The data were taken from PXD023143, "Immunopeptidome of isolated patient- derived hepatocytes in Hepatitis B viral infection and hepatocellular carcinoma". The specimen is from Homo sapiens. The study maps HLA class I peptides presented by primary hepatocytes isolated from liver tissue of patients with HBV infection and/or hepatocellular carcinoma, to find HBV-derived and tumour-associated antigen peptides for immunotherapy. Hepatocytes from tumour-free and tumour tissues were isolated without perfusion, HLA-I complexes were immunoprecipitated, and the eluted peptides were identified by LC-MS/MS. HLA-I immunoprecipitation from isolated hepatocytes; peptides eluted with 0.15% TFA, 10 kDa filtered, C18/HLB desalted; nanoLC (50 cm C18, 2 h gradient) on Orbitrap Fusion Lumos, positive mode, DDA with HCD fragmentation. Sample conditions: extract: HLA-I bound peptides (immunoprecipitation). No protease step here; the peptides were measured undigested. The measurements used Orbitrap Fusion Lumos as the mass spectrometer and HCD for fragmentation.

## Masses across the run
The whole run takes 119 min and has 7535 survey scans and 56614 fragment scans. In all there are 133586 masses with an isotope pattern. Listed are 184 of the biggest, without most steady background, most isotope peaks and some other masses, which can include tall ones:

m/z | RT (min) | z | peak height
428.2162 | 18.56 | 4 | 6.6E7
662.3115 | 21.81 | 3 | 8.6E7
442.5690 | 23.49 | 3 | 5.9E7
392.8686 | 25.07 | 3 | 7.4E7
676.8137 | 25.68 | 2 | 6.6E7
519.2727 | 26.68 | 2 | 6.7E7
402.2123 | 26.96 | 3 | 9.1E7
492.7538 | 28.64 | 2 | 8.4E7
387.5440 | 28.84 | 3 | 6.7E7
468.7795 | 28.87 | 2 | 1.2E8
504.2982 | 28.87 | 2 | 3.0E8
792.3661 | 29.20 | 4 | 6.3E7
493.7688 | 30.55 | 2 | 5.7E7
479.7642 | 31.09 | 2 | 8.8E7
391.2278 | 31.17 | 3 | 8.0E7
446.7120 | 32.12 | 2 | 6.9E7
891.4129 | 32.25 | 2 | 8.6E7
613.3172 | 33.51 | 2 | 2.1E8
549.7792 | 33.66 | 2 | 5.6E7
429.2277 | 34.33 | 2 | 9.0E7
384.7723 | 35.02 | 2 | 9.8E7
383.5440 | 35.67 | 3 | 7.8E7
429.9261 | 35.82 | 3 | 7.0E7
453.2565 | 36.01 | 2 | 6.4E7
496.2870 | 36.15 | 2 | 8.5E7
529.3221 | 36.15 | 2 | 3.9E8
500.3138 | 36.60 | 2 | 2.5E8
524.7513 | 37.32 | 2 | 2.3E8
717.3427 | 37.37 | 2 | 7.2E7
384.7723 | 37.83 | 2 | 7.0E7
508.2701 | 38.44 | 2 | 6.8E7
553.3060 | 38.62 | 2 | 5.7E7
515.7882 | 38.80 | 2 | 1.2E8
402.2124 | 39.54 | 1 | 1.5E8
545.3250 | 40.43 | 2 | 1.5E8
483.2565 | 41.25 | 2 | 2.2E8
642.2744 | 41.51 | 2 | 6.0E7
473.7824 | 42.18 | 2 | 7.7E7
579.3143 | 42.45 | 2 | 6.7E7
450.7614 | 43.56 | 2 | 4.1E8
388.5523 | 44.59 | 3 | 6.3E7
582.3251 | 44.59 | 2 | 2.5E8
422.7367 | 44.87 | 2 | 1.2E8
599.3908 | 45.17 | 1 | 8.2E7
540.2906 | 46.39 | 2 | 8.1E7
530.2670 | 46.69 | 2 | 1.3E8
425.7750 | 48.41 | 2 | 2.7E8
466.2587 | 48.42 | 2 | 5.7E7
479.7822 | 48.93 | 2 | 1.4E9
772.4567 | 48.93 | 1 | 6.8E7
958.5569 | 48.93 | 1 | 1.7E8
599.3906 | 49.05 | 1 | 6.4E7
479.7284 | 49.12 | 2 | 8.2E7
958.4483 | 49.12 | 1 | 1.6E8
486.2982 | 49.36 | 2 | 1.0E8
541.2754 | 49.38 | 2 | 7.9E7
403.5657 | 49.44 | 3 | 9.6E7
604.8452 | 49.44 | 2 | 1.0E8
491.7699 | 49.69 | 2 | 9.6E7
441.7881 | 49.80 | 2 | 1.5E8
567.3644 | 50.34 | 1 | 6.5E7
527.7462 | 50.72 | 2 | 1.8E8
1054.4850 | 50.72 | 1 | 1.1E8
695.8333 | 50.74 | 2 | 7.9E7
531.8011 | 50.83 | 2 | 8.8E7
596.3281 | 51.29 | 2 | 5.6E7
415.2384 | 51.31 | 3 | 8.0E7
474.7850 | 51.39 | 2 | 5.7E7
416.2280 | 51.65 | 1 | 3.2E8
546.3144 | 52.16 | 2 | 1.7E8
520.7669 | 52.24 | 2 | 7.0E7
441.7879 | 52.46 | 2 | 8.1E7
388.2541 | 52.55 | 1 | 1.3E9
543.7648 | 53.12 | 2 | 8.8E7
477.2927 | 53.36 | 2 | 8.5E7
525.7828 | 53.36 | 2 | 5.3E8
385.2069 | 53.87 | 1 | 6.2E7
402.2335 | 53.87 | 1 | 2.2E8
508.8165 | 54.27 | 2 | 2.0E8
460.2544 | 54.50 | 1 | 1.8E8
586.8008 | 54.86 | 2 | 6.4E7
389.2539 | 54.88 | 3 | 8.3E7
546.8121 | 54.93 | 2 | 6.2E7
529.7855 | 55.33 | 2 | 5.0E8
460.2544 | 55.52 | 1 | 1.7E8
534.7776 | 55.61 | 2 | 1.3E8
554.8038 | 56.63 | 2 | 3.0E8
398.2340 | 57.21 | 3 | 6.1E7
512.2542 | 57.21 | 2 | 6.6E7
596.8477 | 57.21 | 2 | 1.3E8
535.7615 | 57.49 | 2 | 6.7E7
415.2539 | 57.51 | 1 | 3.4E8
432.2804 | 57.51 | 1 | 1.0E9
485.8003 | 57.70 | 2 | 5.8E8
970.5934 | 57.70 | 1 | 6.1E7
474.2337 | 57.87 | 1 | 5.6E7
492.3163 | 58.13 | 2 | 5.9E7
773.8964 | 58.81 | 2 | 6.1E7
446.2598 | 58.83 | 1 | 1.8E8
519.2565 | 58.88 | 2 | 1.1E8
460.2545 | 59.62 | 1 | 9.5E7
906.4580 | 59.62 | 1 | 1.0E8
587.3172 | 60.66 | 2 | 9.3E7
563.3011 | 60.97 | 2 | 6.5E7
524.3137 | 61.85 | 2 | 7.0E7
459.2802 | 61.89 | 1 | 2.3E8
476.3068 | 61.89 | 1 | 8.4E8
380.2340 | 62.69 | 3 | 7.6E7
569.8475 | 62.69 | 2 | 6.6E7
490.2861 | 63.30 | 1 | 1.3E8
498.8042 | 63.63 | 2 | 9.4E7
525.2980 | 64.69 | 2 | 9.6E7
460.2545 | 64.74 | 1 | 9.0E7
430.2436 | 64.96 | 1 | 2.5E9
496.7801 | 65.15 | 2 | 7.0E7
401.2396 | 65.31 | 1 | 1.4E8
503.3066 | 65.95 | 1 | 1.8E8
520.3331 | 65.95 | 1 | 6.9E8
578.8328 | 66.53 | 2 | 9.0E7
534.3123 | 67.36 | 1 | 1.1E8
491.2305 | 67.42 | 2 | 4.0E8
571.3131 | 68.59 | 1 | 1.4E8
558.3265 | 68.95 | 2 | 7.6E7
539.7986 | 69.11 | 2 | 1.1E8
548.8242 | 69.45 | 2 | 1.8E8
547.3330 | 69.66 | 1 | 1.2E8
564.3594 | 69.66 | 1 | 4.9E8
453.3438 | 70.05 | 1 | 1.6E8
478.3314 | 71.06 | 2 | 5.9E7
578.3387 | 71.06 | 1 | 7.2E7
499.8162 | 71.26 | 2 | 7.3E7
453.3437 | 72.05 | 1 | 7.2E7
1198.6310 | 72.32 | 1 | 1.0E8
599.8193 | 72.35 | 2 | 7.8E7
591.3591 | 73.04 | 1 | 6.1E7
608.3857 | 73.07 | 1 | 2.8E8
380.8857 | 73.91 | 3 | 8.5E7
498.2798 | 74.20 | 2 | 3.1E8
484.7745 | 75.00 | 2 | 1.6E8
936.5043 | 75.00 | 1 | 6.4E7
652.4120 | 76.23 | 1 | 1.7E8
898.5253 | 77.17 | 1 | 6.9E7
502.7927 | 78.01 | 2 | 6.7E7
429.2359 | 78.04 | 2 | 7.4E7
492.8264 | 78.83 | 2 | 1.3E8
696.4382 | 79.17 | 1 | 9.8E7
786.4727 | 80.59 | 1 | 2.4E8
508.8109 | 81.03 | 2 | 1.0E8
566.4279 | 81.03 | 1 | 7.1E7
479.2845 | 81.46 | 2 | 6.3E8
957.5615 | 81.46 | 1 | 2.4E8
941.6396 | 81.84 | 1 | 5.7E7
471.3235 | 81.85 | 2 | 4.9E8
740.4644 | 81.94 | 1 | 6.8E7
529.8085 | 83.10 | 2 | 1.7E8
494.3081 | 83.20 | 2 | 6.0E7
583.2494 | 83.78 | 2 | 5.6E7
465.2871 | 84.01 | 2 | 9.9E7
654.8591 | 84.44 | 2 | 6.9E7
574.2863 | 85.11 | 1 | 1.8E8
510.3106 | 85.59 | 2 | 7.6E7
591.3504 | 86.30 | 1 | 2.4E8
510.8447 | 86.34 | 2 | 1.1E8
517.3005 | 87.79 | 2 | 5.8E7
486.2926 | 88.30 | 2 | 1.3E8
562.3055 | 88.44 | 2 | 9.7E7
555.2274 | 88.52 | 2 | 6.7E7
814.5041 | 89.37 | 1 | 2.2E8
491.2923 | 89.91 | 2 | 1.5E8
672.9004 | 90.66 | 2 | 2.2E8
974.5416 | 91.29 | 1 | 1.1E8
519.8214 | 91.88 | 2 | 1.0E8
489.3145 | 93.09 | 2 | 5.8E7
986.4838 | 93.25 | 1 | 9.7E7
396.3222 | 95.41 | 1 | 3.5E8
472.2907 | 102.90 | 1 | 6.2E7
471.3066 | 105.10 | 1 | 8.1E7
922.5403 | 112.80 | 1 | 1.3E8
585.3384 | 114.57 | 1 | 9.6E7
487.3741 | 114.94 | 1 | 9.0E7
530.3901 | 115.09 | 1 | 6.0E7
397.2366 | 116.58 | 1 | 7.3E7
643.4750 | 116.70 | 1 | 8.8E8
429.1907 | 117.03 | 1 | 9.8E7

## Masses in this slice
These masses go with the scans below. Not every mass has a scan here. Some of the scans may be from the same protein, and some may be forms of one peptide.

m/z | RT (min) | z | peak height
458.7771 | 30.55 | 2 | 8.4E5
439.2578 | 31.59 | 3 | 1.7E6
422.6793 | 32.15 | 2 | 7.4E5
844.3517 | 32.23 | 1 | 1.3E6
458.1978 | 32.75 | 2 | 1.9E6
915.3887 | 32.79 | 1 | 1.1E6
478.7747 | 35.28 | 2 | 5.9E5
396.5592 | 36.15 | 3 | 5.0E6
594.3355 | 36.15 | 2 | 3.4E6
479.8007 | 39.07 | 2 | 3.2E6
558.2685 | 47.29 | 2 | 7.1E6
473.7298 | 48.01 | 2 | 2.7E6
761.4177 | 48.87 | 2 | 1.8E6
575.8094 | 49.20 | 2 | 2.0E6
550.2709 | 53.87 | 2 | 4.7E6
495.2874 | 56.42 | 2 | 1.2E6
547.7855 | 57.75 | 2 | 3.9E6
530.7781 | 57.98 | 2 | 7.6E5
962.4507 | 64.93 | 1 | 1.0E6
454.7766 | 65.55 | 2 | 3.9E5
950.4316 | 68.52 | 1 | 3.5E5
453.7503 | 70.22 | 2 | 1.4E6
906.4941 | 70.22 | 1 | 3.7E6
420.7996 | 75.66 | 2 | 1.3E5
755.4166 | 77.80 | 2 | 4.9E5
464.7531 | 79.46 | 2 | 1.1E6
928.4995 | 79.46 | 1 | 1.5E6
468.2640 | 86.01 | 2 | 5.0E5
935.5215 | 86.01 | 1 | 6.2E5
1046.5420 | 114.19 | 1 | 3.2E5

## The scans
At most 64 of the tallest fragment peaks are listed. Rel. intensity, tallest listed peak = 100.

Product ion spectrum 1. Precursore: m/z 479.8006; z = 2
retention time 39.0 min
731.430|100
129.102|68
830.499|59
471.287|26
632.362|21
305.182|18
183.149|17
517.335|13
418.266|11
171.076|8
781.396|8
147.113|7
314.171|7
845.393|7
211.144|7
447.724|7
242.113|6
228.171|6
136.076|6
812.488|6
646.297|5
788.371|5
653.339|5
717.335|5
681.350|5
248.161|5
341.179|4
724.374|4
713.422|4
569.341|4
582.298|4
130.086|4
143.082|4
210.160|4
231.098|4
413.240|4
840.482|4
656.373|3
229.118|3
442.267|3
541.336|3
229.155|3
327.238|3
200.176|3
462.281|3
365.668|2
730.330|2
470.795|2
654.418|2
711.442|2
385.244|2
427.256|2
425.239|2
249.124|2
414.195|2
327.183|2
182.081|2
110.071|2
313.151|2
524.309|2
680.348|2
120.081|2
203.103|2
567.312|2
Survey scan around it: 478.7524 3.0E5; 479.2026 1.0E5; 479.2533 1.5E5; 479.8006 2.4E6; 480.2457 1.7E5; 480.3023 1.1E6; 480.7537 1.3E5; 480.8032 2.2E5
Top candidate: KVVDVIGTK (prob. 0.99)
Annotated peaks: 731.430 [y7], 129.102 [y1-H2O], 830.499 [y8], 471.287 [parent-NH3 2+], 632.362 [y6], 305.182 [y3], 517.335 [y5], 418.266 [y4], 147.113 [y1], 314.171 [VVD internal], 211.144 [b2-NH3], 228.171 [b2], 812.488 [b8], 248.161 [y2], 713.422 [y7-H2O], 130.086 [y1-NH3], 210.160 [b2-H2O], 413.240 [VVDV internal], 442.267 [b4], 541.336 [b5], 327.238 [b3], 200.176 [a2], 470.795 [parent-H2O 2+], 654.418 [b6], 711.442 [b7], 427.256 [VDVI internal], 425.239 [b4-NH3], 524.309 [b5-NH3]

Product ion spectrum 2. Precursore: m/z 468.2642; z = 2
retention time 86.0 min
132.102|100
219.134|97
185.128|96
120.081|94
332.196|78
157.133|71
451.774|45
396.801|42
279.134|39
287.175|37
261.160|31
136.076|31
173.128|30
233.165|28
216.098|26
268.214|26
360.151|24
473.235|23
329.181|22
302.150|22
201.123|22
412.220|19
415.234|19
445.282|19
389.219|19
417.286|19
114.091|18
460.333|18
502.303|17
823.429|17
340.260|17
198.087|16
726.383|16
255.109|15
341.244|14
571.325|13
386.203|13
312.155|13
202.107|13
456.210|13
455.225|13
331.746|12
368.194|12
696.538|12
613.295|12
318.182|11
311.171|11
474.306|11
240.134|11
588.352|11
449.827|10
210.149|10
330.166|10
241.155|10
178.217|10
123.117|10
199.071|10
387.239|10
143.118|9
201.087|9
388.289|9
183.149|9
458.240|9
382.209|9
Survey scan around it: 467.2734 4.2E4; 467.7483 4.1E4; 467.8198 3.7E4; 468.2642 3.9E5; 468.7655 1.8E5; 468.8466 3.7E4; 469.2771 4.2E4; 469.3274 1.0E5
Top candidate: LAFLGSQSL (prob. 0.90); alternatively LFAIGSQLS (prob. 0.05)
Annotated peaks, taking the likeliest candidate: 132.102 [y1], 219.134 [y2], 185.128 [b2], 120.081 [immonium F], 332.196 [b3], 157.133 [a2], 261.160 [FL internal], 233.165 [FL-CO internal], 216.098 [SQ internal], 360.151 [GSQS internal], 473.235 [y5-H2O], 329.181 [y3-H2O], 201.123 [y2-H2O], 445.282 [b4], 389.219 [AFLG internal], 417.286 [a4], 114.091 [y1-H2O], 502.303 [b5], 198.087 [SQ-H2O internal], 571.325 [b6-H2O], 386.203 [LGSQ internal], 318.182 [FLG internal], 474.306 [a5], 330.166 [y3-NH3]

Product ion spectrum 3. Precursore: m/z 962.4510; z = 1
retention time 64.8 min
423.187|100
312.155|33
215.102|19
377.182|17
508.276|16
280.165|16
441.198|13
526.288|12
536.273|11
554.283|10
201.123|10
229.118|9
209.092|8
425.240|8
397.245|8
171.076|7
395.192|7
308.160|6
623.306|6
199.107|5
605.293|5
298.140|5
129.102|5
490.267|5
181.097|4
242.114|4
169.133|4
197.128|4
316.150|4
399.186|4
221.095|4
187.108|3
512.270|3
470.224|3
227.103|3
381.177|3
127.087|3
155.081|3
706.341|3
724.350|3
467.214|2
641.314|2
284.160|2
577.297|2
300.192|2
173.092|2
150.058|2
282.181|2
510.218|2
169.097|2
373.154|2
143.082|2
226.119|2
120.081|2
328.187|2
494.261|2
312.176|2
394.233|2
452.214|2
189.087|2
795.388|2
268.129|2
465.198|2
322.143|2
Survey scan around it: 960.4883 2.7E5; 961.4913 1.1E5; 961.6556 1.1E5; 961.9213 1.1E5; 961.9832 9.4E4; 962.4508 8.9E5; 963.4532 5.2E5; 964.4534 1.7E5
Top candidate: EPVDISTAM (prob. 0.99)
Annotated peaks: 423.187 [b4-H2O], 312.155 [PVD internal], 441.198 [b4], 526.288 [a5], 536.273 [b5-H2O], 554.283 [b5], 425.240 [PVDI internal], 623.306 [b6-H2O], 199.107 [a2], 298.140 [DIS-H2O internal], 316.150 [DIS internal], 221.095 [y2], 512.270 [PVDIS internal], 227.103 [b2], 724.350 [b7-H2O], 641.314 [b6], 150.058 [y1], 328.187 [VDI internal], 795.388 [b8-H2O], 322.143 [y3]

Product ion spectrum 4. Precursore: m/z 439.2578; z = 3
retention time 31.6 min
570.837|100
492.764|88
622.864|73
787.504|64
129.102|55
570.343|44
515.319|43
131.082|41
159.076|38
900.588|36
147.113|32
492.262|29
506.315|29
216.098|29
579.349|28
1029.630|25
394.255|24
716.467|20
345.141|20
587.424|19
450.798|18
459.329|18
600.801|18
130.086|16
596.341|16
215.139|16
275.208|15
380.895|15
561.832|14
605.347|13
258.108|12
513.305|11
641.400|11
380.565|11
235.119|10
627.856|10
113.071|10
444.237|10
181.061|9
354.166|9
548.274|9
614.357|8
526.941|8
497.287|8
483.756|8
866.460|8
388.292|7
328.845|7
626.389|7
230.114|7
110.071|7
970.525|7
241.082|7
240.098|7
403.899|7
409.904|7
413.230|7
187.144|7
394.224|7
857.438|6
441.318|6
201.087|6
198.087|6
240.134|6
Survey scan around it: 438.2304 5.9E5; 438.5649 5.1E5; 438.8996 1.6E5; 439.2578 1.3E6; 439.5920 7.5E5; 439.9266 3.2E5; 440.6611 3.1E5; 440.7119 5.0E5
Top candidate: ASQEIAEKALKK (prob. 0.99)
Annotated peaks: 570.837 [y10-NH3 2+], 622.864 [y11 2+], 787.504 [y7], 129.102 [y1-H2O], 570.343 [y10-H2O 2+], 515.319 [y9 2+], 131.082 [a2], 159.076 [b2], 900.588 [y8], 147.113 [y1], 506.315 [y9-H2O 2+], 216.098 [SQ internal], 579.349 [y10 2+], 1029.630 [y9], 394.255 [y7 2+], 716.467 [y6], 345.141 [SQE internal], 587.424 [y5], 450.798 [y8 2+], 459.329 [y4], 130.086 [y1-NH3], 275.208 [y2], 258.108 [QE internal], 614.357 [y11-NH3 2+], 388.292 [y3], 230.114 [QE-CO internal], 240.098 [QE-H2O internal], 857.438 [b8], 441.318 [y4-H2O], 201.087 [AE internal], 198.087 [SQ-H2O internal]

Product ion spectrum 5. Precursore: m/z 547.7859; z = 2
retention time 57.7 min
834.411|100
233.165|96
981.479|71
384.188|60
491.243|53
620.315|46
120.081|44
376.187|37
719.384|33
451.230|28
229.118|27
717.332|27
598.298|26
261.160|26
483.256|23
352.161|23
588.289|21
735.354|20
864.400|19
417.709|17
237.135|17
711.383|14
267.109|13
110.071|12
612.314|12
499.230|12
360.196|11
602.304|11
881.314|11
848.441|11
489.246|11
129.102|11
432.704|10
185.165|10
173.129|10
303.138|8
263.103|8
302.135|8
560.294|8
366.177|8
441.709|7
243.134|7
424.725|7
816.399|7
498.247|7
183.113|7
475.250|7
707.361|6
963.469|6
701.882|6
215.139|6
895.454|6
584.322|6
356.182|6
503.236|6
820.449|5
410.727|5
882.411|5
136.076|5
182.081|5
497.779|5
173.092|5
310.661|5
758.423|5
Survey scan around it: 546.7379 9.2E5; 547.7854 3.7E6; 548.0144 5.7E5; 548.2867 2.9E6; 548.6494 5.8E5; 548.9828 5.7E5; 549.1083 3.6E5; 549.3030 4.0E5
Top candidate: IFDVHVHEV (prob. 0.99)
Annotated peaks: 834.411 [y7], 233.165 [a2], 981.479 [y8], 384.188 [y3], 491.243 [y8 2+], 620.315 [y5], 120.081 [immonium F], 376.187 [b3], 719.384 [y6], 451.230 [DVHV internal], 229.118 [y2-H2O], 261.160 [b2], 483.256 [y4], 352.161 [DVH internal], 417.709 [y7 2+], 237.135 [VH internal], 711.383 [b6], 267.109 [HE internal], 110.071 [immonium H], 612.314 [b5], 499.230 [FDVH internal], 360.196 [y6 2+], 602.304 [y5-H2O], 848.441 [b7], 489.246 [b8 2+], 263.103 [FD internal], 366.177 [y3-H2O], 424.725 [b7 2+], 816.399 [y7-H2O], 963.469 [y8-H2O], 584.322 [a5], 503.236 [HVHE internal], 820.449 [a7], 310.661 [y5 2+]

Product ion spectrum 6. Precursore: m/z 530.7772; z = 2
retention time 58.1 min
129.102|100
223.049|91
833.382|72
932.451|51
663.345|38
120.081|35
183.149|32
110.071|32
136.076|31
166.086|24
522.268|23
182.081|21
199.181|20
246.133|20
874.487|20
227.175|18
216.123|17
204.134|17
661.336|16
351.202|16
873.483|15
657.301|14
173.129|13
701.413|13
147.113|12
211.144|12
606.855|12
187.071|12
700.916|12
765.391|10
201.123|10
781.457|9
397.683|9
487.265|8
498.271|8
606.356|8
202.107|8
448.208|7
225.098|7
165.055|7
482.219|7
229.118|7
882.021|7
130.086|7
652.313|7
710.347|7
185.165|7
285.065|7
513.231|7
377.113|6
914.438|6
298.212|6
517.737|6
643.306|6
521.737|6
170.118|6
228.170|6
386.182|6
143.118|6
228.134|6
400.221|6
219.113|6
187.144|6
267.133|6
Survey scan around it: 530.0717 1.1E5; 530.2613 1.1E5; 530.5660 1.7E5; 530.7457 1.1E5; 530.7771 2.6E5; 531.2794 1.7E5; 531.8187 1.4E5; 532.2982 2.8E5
Top candidate: KVGDYFFGK (prob. 0.99)
Annotated peaks: 129.102 [y1-H2O], 833.382 [y7], 932.451 [y8], 120.081 [immonium F], 136.076 [immonium Y], 522.268 [parent-NH3 2+], 204.134 [y2], 661.336 [y5], 351.202 [y3], 147.113 [y1], 211.144 [b2-NH3], 498.271 [y4], 130.086 [y1-NH3], 710.347 [b6], 914.438 [b8], 228.170 [b2], 400.221 [b4]

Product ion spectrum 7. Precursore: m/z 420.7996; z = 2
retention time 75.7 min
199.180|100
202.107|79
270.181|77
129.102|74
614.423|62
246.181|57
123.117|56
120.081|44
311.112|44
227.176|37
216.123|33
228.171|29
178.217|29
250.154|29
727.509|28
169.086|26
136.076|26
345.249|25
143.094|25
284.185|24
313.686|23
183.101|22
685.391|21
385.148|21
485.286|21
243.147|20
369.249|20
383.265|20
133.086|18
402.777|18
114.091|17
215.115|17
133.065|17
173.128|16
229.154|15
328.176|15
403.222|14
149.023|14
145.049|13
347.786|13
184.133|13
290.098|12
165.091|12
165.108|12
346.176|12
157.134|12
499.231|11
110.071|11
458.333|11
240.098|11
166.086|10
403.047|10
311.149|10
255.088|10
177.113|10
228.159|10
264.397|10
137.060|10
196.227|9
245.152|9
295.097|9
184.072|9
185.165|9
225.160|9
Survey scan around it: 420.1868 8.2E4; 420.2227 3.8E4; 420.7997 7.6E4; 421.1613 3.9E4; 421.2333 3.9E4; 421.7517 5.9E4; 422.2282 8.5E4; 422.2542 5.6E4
Top candidate: ILGVIVKV (prob. 0.98)
Annotated peaks: 199.180 [a2], 270.181 [LGV internal], 614.423 [y6], 246.181 [y2], 227.176 [b2], 228.171 [y2-H2O], 727.509 [y7], 345.249 [y3], 369.249 [GVIV internal], 383.265 [b4], 229.154 [y2-NH3], 458.333 [y4]

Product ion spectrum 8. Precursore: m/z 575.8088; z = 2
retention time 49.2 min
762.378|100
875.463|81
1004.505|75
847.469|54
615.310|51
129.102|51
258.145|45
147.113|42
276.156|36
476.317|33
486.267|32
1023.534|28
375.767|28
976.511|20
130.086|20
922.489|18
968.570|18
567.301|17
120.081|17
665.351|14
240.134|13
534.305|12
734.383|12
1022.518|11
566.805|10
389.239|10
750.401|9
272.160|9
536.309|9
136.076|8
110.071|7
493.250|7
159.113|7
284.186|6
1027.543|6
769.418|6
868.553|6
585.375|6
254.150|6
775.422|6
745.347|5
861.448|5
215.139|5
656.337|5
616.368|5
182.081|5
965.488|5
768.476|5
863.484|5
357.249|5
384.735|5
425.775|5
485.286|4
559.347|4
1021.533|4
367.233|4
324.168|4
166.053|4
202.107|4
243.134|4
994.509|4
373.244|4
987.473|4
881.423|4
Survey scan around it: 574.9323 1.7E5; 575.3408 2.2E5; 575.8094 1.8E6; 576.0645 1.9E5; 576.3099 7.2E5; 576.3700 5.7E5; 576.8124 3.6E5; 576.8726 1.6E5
Top candidate: RITDEFIEK (prob. 0.99)
Annotated peaks: 762.378 [b6], 875.463 [b7], 1004.505 [b8], 847.469 [a7], 615.310 [b5], 129.102 [y1-H2O], 258.145 [y2-H2O], 147.113 [y1], 276.156 [y2], 486.267 [b4], 976.511 [a8], 130.086 [y1-NH3], 567.301 [parent-NH3 2+], 120.081 [immonium F], 665.351 [y5], 734.383 [a6], 566.805 [parent-H2O 2+], 389.239 [y3], 536.309 [y4], 745.347 [b6-NH3], 215.139 [IT internal], 243.134 [IE internal], 994.509 [y8], 987.473 [b8-NH3], 881.423 [y7]
Further peaks fit a co-eluting peptide: KTFSEVLAEK/2 at m/z 576.32, with 559.347 [y5], 775.422 [y7], 922.489 [y8], 1023.534 [y9]

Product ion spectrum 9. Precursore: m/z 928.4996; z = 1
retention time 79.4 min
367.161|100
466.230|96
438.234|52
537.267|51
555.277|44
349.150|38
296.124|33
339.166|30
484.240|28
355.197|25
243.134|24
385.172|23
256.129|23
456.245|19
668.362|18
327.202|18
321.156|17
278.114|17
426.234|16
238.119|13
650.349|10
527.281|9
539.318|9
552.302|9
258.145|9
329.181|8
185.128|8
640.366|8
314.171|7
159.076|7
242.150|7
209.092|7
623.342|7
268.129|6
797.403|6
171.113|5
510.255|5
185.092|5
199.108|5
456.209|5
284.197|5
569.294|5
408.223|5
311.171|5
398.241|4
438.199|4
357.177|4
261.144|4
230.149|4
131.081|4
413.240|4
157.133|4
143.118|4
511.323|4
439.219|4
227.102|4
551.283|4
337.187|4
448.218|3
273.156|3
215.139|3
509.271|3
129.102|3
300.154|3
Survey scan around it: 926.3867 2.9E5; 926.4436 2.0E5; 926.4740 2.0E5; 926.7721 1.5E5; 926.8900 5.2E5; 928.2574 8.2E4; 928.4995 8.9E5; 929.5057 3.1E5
Top candidate: EPSAVALEL (prob. 0.99)
Annotated peaks: 367.161 [b4-H2O], 466.230 [b5-H2O], 537.267 [b6-H2O], 555.277 [b6], 484.240 [b5], 355.197 [PSAV internal], 243.134 [y2-H2O], 385.172 [b4], 256.129 [PSA internal], 456.245 [a5], 668.362 [b7], 426.234 [PSAVA internal], 238.119 [PSA-H2O internal], 650.349 [b7-H2O], 527.281 [a6], 539.318 [PSAVAL internal], 258.145 [SAV internal], 329.181 [SAVA internal], 185.128 [AL internal], 640.366 [a7], 314.171 [ALE internal], 159.076 [SA internal], 242.150 [AVA internal], 797.403 [b8], 171.113 [AV internal], 185.092 [PS internal], 199.108 [a2], 284.197 [VAL internal], 357.177 [a4], 261.144 [y2], 131.081 [SA-CO internal], 413.240 [VALE internal], 157.133 [AL-CO internal], 143.118 [AV-CO internal], 227.102 [b2]

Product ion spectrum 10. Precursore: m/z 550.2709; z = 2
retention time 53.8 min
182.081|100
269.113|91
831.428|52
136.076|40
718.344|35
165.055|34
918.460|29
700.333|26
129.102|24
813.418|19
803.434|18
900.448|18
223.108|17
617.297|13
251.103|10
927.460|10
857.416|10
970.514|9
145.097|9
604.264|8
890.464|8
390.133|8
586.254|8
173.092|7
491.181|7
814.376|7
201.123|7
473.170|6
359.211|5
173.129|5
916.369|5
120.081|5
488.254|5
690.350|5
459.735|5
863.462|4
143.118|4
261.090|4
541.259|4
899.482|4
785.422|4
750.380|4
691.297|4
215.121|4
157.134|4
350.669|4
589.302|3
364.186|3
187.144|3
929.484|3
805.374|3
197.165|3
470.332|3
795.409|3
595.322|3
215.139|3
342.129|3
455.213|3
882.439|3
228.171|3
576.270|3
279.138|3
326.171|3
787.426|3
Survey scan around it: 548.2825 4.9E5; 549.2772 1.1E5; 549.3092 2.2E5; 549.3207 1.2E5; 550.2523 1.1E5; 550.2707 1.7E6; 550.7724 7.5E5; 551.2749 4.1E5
Top candidate: KVMEETLSY (prob. 0.99)
Annotated peaks: 182.081 [y1], 269.113 [y2], 831.428 [b7], 136.076 [immonium Y], 718.344 [b6], 918.460 [b8], 700.333 [b6-H2O], 813.418 [b7-H2O], 803.434 [a7], 900.448 [b8-H2O], 617.297 [b5], 251.103 [y2-H2O], 890.464 [a8], 390.133 [MEE internal], 491.181 [MEET internal], 201.123 [LS internal], 359.211 [b3], 173.129 [LS-CO internal], 488.254 [b4], 690.350 [a6], 459.735 [b8 2+], 261.090 [ME internal], 350.669 [b6-H2O 2+], 589.302 [a5], 364.186 [y3-H2O], 187.144 [TL-CO internal], 215.139 [TL internal], 228.171 [b2]

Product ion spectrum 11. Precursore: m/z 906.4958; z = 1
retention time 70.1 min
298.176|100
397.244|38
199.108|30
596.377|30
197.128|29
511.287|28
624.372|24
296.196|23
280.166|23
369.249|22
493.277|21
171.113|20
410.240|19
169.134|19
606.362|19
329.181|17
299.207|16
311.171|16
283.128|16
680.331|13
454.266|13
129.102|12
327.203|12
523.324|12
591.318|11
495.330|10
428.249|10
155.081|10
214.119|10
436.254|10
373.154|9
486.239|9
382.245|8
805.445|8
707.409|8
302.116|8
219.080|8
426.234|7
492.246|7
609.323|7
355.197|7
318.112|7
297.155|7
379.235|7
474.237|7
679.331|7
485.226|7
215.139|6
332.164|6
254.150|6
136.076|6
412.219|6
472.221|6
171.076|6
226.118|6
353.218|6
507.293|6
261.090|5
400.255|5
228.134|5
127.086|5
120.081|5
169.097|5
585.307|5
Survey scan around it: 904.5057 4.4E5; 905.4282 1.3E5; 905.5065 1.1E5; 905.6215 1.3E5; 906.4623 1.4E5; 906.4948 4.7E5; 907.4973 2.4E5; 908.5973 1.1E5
Top candidate: TPVVGGLTY (prob. 0.99)
Annotated peaks: 298.176 [b3], 397.244 [b4], 199.108 [b2], 596.377 [a7], 197.128 [PV internal], 511.287 [b6], 624.372 [b7], 296.196 [PVV internal], 369.249 [a4], 493.277 [b6-H2O], 171.113 [a2], 410.240 [PVVGG internal], 169.134 [PV-CO internal], 606.362 [b7-H2O], 329.181 [GGLT internal], 283.128 [y2], 454.266 [b5], 327.203 [VGGL internal], 523.324 [PVVGGL internal], 591.318 [y6-H2O], 214.119 [VGG internal], 436.254 [b5-H2O], 805.445 [y8], 707.409 [b8-H2O], 492.246 [y5-H2O], 609.323 [y6], 379.235 [b4-H2O], 215.139 [LT internal], 136.076 [immonium Y], 353.218 [PVVG internal], 228.134 [GGL internal]

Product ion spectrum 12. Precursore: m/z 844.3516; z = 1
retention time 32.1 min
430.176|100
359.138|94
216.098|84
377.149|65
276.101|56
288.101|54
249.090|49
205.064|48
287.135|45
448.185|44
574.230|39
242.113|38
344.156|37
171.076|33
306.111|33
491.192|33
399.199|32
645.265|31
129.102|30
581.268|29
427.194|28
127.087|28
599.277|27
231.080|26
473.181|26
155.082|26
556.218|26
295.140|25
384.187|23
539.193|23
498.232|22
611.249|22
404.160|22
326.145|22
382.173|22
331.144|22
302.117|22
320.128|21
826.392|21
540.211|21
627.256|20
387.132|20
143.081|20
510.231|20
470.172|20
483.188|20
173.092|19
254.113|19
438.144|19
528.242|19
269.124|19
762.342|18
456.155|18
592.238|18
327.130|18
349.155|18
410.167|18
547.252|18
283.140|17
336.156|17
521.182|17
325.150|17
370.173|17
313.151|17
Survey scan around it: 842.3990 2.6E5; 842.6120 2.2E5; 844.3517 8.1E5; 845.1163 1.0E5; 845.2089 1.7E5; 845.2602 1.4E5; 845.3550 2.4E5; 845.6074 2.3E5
Top candidate: SQAGM(ox)TAY (prob. 0.99)
Annotated peaks: 216.098 [b2], 377.149 [AGM(ox)T internal], 276.101 [AGM(ox) internal], 288.101 [GM(ox)T-H2O internal], 287.135 [b3], 574.230 [b6-H2O], 344.156 [b4], 306.111 [GM(ox)T internal], 491.192 [b5], 645.265 [b7-H2O], 427.194 [b5-CH4SO], 599.277 [b7-CH4SO], 473.181 [b5-H2O], 611.249 [y6-H2O], 404.160 [QAGM(ox) internal], 326.145 [b4-H2O], 302.117 [M(ox)TA-H2O internal], 320.128 [M(ox)TA internal], 540.211 [y5-H2O], 483.188 [y4-H2O], 528.242 [b6-CH4SO], 592.238 [b6], 327.130 [b4-NH3], 336.156 [y3-H2O]

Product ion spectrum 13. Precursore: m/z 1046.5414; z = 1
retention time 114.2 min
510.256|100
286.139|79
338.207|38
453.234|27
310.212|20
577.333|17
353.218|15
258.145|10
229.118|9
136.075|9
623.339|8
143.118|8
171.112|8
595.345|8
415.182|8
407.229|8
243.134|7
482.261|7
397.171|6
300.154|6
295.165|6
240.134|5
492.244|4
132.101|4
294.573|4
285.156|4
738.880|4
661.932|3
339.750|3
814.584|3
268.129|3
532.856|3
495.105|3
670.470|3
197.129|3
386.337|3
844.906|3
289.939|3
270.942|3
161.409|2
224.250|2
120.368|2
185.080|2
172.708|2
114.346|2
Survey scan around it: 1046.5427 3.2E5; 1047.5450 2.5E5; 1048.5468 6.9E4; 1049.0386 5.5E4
Top candidate: (pyro)-QLIDGLEYL (prob. 0.99)
Annotated peaks: 510.256 [b5], 286.139 [IDG internal], 338.207 [b3], 453.234 [b4], 310.212 [a3], 229.118 [ID internal], 136.075 [immonium Y], 623.339 [b6], 143.118 [GL-CO internal], 171.112 [GL internal], 595.345 [a6], 415.182 [DGLE internal], 243.134 [LE internal], 482.261 [a5], 300.154 [GLE internal], 295.165 [y2], 492.244 [b5-H2O], 132.101 [y1], 197.129 [a2]

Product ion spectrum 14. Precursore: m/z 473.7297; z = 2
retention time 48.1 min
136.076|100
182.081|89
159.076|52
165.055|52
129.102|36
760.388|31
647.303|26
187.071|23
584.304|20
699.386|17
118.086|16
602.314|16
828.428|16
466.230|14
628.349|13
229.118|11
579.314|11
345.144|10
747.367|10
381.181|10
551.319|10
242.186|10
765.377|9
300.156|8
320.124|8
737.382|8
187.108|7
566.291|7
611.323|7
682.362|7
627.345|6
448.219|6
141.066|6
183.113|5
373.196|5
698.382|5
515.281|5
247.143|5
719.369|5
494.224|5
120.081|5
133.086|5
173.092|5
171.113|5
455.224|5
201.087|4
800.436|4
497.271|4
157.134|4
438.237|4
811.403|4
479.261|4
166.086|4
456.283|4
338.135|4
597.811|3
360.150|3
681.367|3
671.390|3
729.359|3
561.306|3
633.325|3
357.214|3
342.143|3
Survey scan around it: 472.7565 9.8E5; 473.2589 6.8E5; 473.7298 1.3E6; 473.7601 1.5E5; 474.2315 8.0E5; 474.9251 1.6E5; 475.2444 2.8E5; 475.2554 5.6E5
Top candidate: DALKSSYY (prob. 0.99)
Annotated peaks: 136.076 [immonium Y], 182.081 [y1], 159.076 [a2], 760.388 [y6], 647.303 [y5], 187.071 [b2], 584.304 [b6-H2O], 602.314 [b6], 466.230 [KSSY internal], 345.144 [y2], 747.367 [b7-H2O], 765.377 [b7], 300.156 [b3], 320.124 [SSY-H2O internal], 737.382 [a7], 515.281 [b5], 497.271 [b5-H2O], 338.135 [SSY internal]
Further peaks fit a co-eluting peptide: KLDVGNAEV/2 at m/z 472.76, with 118.086 [y1], 242.186 [b2], 357.214 [b3], 456.283 [b4], 627.345 [b6], 698.382 [b7]

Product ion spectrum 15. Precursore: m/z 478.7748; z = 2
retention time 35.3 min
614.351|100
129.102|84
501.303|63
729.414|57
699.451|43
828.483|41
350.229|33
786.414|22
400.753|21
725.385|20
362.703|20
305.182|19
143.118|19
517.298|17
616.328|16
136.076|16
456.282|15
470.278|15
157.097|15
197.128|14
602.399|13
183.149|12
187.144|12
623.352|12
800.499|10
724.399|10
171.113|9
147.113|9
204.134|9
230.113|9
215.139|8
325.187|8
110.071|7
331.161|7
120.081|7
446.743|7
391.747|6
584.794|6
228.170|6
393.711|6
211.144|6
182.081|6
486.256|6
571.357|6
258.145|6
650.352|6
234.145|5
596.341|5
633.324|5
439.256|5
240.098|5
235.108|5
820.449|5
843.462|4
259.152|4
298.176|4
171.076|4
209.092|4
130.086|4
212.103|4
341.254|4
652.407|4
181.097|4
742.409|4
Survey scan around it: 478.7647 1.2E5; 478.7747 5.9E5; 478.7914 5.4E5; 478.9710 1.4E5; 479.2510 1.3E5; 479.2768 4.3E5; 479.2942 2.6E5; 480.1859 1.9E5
Top candidate: LTQPPSVSK (prob. 0.99)
Annotated peaks: 614.351 [y6], 129.102 [y1-H2O], 725.385 [y7-NH3], 362.703 [y7-H2O 2+], 517.298 [y5], 197.128 [b2-H2O], 187.144 [a2], 724.399 [y7-H2O], 147.113 [y1], 215.139 [b2], 325.187 [b3-H2O], 234.145 [y2], 596.341 [y6-H2O], 843.462 [y8], 259.152 [y5 2+], 130.086 [y1-NH3], 742.409 [y7]
Further peaks fit a co-eluting peptide: KVIDPVTGK/2 at m/z 478.79, with 204.134 [y2], 228.170 [b2], 305.182 [y3], 341.254 [b3], 456.282 [b4], 501.303 [y5], 616.328 [y6], 652.407 [b6], 729.414 [y7], 828.483 [y8]

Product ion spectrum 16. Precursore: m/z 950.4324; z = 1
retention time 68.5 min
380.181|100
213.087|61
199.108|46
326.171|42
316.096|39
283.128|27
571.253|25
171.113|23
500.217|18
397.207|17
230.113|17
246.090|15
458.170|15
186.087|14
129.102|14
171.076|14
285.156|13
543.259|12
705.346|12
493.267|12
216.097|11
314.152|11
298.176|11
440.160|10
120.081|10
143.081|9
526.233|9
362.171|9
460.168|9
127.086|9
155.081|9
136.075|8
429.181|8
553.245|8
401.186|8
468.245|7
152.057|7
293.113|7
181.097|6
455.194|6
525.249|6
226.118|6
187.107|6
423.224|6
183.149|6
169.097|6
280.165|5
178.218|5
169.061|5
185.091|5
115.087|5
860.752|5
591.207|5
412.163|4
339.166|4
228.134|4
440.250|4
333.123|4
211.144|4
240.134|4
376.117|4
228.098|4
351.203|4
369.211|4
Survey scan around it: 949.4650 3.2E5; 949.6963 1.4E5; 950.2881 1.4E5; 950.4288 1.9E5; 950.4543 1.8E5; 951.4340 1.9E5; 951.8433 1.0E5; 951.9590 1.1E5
Top candidate: AACPDLPTY (prob. 0.99)
Annotated peaks: 380.181 [y3], 326.171 [PDL internal], 316.096 [CPD internal], 283.128 [y2], 571.253 [b6], 246.090 [b3], 458.170 [b5], 543.259 [a6], 705.346 [y6], 493.267 [y4], 440.160 [b5-H2O], 143.081 [b2], 362.171 [y3-H2O], 136.075 [immonium Y], 429.181 [CPDL internal], 553.245 [b6-H2O], 423.224 [PDLP internal], 115.087 [a2]

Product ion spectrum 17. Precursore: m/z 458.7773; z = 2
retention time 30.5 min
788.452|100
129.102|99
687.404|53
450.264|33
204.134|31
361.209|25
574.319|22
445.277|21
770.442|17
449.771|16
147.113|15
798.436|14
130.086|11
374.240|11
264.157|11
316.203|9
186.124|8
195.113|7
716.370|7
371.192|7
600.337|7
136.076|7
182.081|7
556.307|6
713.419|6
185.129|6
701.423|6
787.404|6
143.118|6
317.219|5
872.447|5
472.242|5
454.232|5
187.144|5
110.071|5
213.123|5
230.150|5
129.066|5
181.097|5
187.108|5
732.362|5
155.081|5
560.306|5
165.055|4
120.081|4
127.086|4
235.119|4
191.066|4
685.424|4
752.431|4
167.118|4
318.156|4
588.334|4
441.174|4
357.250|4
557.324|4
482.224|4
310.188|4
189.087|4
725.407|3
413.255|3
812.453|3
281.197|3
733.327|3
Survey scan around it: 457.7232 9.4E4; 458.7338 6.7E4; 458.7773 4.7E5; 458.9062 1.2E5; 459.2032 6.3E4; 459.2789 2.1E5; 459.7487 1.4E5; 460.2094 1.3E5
Top candidate: KTIEAGIGK (prob. 0.99)
Annotated peaks: 788.452 [y8], 129.102 [y1-H2O], 687.404 [y7], 450.264 [parent-NH3 2+], 204.134 [y2], 574.319 [y6], 445.277 [y5], 770.442 [b8], 449.771 [parent-H2O 2+], 147.113 [y1], 130.086 [y1-NH3], 374.240 [y4], 186.124 [y2-H2O], 371.192 [IEAG internal], 600.337 [b6], 556.307 [y6-H2O], 713.419 [b7], 317.219 [y3], 213.123 [b2-NH3], 230.150 [b2], 129.066 [AG internal], 187.108 [y2-NH3], 685.424 [a7], 752.431 [b8-H2O]

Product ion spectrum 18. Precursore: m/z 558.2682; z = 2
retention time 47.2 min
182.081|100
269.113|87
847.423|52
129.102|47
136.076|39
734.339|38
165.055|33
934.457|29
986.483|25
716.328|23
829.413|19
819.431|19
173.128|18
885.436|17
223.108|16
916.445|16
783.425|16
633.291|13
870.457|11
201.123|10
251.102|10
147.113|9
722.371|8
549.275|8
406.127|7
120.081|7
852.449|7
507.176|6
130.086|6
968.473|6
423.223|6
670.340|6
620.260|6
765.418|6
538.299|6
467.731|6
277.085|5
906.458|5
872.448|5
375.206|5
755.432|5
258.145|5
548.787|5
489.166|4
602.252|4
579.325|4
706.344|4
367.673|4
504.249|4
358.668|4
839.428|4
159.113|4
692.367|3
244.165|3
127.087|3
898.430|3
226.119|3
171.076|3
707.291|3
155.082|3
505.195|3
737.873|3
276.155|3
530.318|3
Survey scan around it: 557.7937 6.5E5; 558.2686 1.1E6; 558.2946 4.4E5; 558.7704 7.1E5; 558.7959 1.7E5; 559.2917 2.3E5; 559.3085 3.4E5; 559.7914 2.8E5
Compared with scan 10, the neutral mass is about 15.99 Da heavier. The peaks in common include that scan's y1 and y2. Moved by the same mass: scan 10's b3 to 375.206, b4 to 504.249, b5 to 633.291, b6 to 734.339, b7 to 847.423.
Top candidate: KVM(ox)EETLSY (prob. 0.99)
Annotated peaks: 182.081 [y1], 269.113 [y2], 847.423 [b7], 136.076 [immonium Y], 734.339 [b6], 934.457 [b8], 716.328 [b6-H2O], 829.413 [b7-H2O], 819.431 [a7], 173.128 [LS-CO internal], 916.445 [b8-H2O], 783.425 [b7-CH4SO], 633.291 [b5], 870.457 [b8-CH4SO], 201.123 [LS internal], 251.102 [y2-H2O], 406.127 [M(ox)EE internal], 507.176 [M(ox)EET internal], 670.340 [b6-CH4SO], 467.731 [b8 2+], 277.085 [M(ox)E internal], 906.458 [a8], 375.206 [b3], 706.344 [a6], 367.673 [b6 2+], 504.249 [b4], 358.668 [b6-H2O 2+], 505.195 [VM(ox)EE internal]
Further peaks fit a co-eluting peptide: KTYGEIFEK/2 at m/z 557.79, with 147.113 [y1], 276.155 [y2], 423.223 [y3], 722.371 [y6], 839.428 [b7], 885.436 [y7], 968.473 [b8], 986.483 [y8]

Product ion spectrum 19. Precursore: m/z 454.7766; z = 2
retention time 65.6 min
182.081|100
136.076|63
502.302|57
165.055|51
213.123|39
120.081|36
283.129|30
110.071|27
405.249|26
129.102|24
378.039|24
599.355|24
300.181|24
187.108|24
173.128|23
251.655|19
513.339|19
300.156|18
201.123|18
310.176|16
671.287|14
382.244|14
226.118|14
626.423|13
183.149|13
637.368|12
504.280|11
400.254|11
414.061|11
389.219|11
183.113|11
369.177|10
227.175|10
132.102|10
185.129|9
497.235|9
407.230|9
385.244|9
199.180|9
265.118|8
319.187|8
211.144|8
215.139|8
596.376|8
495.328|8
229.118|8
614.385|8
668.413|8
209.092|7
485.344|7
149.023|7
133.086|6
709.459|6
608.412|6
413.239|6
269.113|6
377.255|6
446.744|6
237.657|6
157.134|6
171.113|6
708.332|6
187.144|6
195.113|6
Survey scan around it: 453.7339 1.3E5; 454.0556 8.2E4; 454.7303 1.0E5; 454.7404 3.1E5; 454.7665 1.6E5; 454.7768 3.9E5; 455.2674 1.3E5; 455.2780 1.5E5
Top candidate: ASKLLLTY (prob. 0.85)
Annotated peaks: 182.081 [y1], 136.076 [immonium Y], 283.129 [y2], 513.339 [b5], 382.244 [b4-H2O], 626.423 [b6], 400.254 [b4], 265.118 [y2-H2O], 495.328 [b5-H2O], 485.344 [a5], 709.459 [b7-H2O], 608.412 [b6-H2O]

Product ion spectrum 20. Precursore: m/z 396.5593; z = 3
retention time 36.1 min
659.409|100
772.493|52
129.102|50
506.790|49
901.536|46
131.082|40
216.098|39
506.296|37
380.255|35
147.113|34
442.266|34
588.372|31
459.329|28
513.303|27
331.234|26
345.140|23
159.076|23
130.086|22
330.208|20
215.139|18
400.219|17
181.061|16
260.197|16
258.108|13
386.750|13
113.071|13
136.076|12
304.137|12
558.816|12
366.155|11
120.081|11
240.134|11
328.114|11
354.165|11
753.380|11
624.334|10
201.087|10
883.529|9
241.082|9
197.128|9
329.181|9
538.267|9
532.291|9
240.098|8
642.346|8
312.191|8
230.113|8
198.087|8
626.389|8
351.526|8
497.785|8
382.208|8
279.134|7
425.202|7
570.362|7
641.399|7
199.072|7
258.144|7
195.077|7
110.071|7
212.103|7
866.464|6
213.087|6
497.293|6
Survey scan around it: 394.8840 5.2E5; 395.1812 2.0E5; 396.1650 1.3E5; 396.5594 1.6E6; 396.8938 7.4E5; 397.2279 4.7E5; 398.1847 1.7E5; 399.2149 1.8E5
Relative to scan 4, this peptide measures about 128.10 Da lighter. The peaks in common include that scan's b2 and y1. Moved by the same mass: scan 4's y3 to 260.197 (y2 here), y4 to 331.234 (y3 here), y5 to 459.329 (y4 here), y6 to 588.372 (y5 here), y7 to 659.409 (y6 here).
Top candidate: ASQEIAEKALK (prob. 0.99)
Annotated peaks: 659.409 [y6], 772.493 [y7], 129.102 [y1-H2O], 506.790 [y9-NH3 2+], 901.536 [y8], 131.082 [a2], 216.098 [SQ internal], 506.296 [y9-H2O 2+], 147.113 [y1], 442.266 [y8-H2O 2+], 588.372 [y5], 459.329 [y4], 331.234 [y3], 345.140 [SQE internal], 159.076 [b2], 130.086 [y1-NH3], 330.208 [y6 2+], 400.219 [AEKA internal], 260.197 [y2], 258.108 [QE internal], 386.750 [y7 2+], 558.816 [y10 2+], 240.134 [EK-H2O internal], 201.087 [AE internal], 883.529 [y8-H2O], 329.181 [AEK internal], 240.098 [QE-H2O internal], 230.113 [QE-CO internal], 198.087 [SQ-H2O internal], 570.362 [y5-H2O], 641.399 [y6-H2O], 258.144 [EK internal]

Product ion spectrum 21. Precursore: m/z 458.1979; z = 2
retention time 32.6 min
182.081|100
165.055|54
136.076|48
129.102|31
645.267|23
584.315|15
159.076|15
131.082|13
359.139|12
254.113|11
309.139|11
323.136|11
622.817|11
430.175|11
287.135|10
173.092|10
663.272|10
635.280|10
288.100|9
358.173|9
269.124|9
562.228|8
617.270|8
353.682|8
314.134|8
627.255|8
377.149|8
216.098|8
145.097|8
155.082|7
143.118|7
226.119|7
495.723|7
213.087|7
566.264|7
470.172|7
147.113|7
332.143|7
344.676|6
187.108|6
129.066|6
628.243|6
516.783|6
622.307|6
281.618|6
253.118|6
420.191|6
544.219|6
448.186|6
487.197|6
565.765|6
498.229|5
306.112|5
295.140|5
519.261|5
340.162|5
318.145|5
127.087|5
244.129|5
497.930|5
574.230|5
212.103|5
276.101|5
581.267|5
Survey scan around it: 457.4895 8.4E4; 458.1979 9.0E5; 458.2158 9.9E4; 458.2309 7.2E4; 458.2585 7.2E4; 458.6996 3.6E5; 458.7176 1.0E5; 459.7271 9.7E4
Against scan 12, this peptide measures about 71.04 Da heavier. Moved by the same mass: scan 12's b2 to 287.135 (b3 here), b3 to 358.173 (b4 here), b5 to 562.228 (b6 here), b6 to 663.272 (b7 here).
Top candidate: ASQAGM(ox)TAY (prob. 0.95)
Annotated peaks: 182.081 [y1], 136.076 [immonium Y], 645.267 [b7-H2O], 159.076 [b2], 131.082 [a2], 287.135 [b3], 663.272 [b7], 635.280 [a7], 288.100 [GM(ox)T-H2O internal], 358.173 [b4], 269.124 [b3-H2O], 562.228 [b6], 377.149 [AGM(ox)T internal], 253.118 [y2], 544.219 [b6-H2O], 498.229 [b6-CH4SO], 306.112 [GM(ox)T internal], 340.162 [b4-H2O], 276.101 [AGM(ox) internal]

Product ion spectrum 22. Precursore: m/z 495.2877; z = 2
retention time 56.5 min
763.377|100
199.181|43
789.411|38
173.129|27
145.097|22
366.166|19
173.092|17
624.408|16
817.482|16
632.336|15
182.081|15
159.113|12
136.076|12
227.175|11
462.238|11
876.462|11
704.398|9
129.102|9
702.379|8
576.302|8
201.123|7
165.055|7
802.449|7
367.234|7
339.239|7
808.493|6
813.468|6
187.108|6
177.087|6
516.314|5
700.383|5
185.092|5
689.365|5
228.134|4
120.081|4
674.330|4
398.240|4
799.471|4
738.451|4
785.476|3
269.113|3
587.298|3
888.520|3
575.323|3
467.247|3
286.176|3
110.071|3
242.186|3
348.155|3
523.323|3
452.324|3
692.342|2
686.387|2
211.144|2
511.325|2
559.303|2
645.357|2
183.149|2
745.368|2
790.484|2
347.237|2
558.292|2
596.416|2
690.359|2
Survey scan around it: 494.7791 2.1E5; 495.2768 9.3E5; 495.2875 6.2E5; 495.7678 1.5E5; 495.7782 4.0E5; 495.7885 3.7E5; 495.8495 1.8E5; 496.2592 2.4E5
Top candidate: TAIKPLPSY (prob. 0.99)
Annotated peaks: 145.097 [a2], 366.166 [y3], 173.092 [b2], 624.408 [b6], 817.482 [y7], 182.081 [y1], 136.076 [immonium Y], 704.398 [y6], 576.302 [y5], 339.239 [IKP internal], 808.493 [b8], 799.471 [y7-H2O], 269.113 [y2], 888.520 [y8], 286.176 [b3], 348.155 [y3-H2O], 452.324 [IKPL internal], 686.387 [y6-H2O], 511.325 [b5], 790.484 [b8-H2O], 558.292 [y5-H2O], 596.416 [a6]

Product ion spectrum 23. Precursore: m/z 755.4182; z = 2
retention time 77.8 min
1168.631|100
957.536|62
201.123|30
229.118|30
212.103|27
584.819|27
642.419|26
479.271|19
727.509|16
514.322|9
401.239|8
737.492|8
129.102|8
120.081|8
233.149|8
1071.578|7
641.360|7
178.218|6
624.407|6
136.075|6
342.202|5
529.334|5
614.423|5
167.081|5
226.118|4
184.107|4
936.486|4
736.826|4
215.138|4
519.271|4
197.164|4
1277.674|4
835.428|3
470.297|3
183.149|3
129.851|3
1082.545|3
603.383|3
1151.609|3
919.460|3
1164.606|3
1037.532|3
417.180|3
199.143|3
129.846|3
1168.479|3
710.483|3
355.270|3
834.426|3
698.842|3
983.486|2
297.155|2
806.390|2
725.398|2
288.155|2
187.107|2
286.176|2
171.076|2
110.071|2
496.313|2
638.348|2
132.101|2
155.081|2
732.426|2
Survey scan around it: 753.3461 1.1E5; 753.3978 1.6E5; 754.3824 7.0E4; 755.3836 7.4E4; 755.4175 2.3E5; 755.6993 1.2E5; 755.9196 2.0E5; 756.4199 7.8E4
Top candidate: DIIPNPQERTLTL (prob. 0.99)
Annotated peaks: 1168.631 [y10], 957.536 [y8], 201.123 [a2], 229.118 [b2], 212.103 [PN internal], 584.819 [y10 2+], 479.271 [y8 2+], 233.149 [y2], 1071.578 [y9], 641.360 [y11 2+], 342.202 [b3], 226.118 [PQ internal], 184.107 [PN-CO internal], 215.138 [y2-H2O], 1277.674 [b11], 603.383 [y5], 1151.609 [y10-NH3], 1164.606 [b10], 725.398 [PQERTL internal], 132.101 [y1], 732.426 [y6]

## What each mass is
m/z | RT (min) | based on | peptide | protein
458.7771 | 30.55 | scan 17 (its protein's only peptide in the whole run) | KTIEAGIGK | ARHGAP5 (rests on one peptide)
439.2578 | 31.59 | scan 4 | ASQEIAEKALKK | HNRNPH2 (or a close relative)
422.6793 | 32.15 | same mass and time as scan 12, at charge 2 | SQAGM(ox)TAY | CNN3
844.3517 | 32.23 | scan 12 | SQAGM(ox)TAY | CNN3
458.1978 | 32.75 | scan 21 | ASQAGM(ox)TAY | CNN3
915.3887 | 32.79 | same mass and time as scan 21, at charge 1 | ASQAGM(ox)TAY | CNN3
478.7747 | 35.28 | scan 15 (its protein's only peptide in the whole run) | LTQPPSVSK | IGLV10-54 (rests on one peptide)
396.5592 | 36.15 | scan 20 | ASQEIAEKALK | HNRNPH2 (or a close relative)
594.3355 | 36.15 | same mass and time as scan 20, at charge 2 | ASQEIAEKALK | HNRNPH2 (or a close relative)
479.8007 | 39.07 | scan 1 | KVVDVIGTK | PRKAR2B
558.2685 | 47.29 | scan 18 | KVM(ox)EETLSY | ARG1
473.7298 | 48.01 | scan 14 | DALKSSYY | NNMT
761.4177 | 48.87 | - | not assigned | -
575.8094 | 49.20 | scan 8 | RITDEFIEK | LIX1L
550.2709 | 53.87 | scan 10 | KVMEETLSY | ARG1
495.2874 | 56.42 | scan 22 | TAIKPLPSY | RPAP2
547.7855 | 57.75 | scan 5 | IFDVHVHEV | PLXNB2
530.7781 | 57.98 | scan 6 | KVGDYFFGK | ERAP1
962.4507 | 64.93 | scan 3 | EPVDISTAM | SON
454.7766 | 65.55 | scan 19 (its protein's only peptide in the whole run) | ASKLLLTY | NGLY1 (rests on one peptide)
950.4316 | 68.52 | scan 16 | AACPDLPTY | NNMT
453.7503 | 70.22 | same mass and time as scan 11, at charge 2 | TPVVGGLTY | ARG1 (or a close relative)
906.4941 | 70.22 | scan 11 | TPVVGGLTY | ARG1 (or a close relative)
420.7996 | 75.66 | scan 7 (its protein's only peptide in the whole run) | ILGVIVKV | LRAT (rests on one peptide)
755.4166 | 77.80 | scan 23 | DIIPNPQERTLTL | HSP90AB1
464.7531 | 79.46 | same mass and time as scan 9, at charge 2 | EPSAVALEL | SON
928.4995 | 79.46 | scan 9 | EPSAVALEL | SON
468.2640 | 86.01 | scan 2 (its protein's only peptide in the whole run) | LAFLGSQSL | TSSC4 (rests on one peptide)
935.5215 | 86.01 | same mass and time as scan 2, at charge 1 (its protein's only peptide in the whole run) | LAFLGSQSL | TSSC4 (rests on one peptide)
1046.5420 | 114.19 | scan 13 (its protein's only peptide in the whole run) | (pyro)-QLIDGLEYL | STK11 (rests on one peptide)

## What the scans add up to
- Scans 3 and 9: 2 peptides of Protein SON (SON, P18583). These scans cover residues 161-169 and 2219-2227 of its 2426 residues.
- Scans 4 and 20: 2 peptides of Heterogeneous nuclear ribonucleoprotein H2 (HNRNPH2, P55795). These scans cover residues 160-171 of its 449 residues. Each could also come from a close relative.
- Scans 10, 11 and 18: 2 peptides of Arginase-1 (ARG1, P05089). These scans cover residues 210-218 and 246-254 of its 322 residues. 1 of the peptides could also come from a close relative.
- Scans 12 and 21: 2 peptides of Calponin-3 (CNN3, Q15417). These scans cover residues 174-182 of its 329 residues.
- Scans 14 and 16: 2 peptides of Nicotinamide N-methyltransferase (NNMT, P40261). These scans cover residues 168-176 and 197-204 of its 264 residues.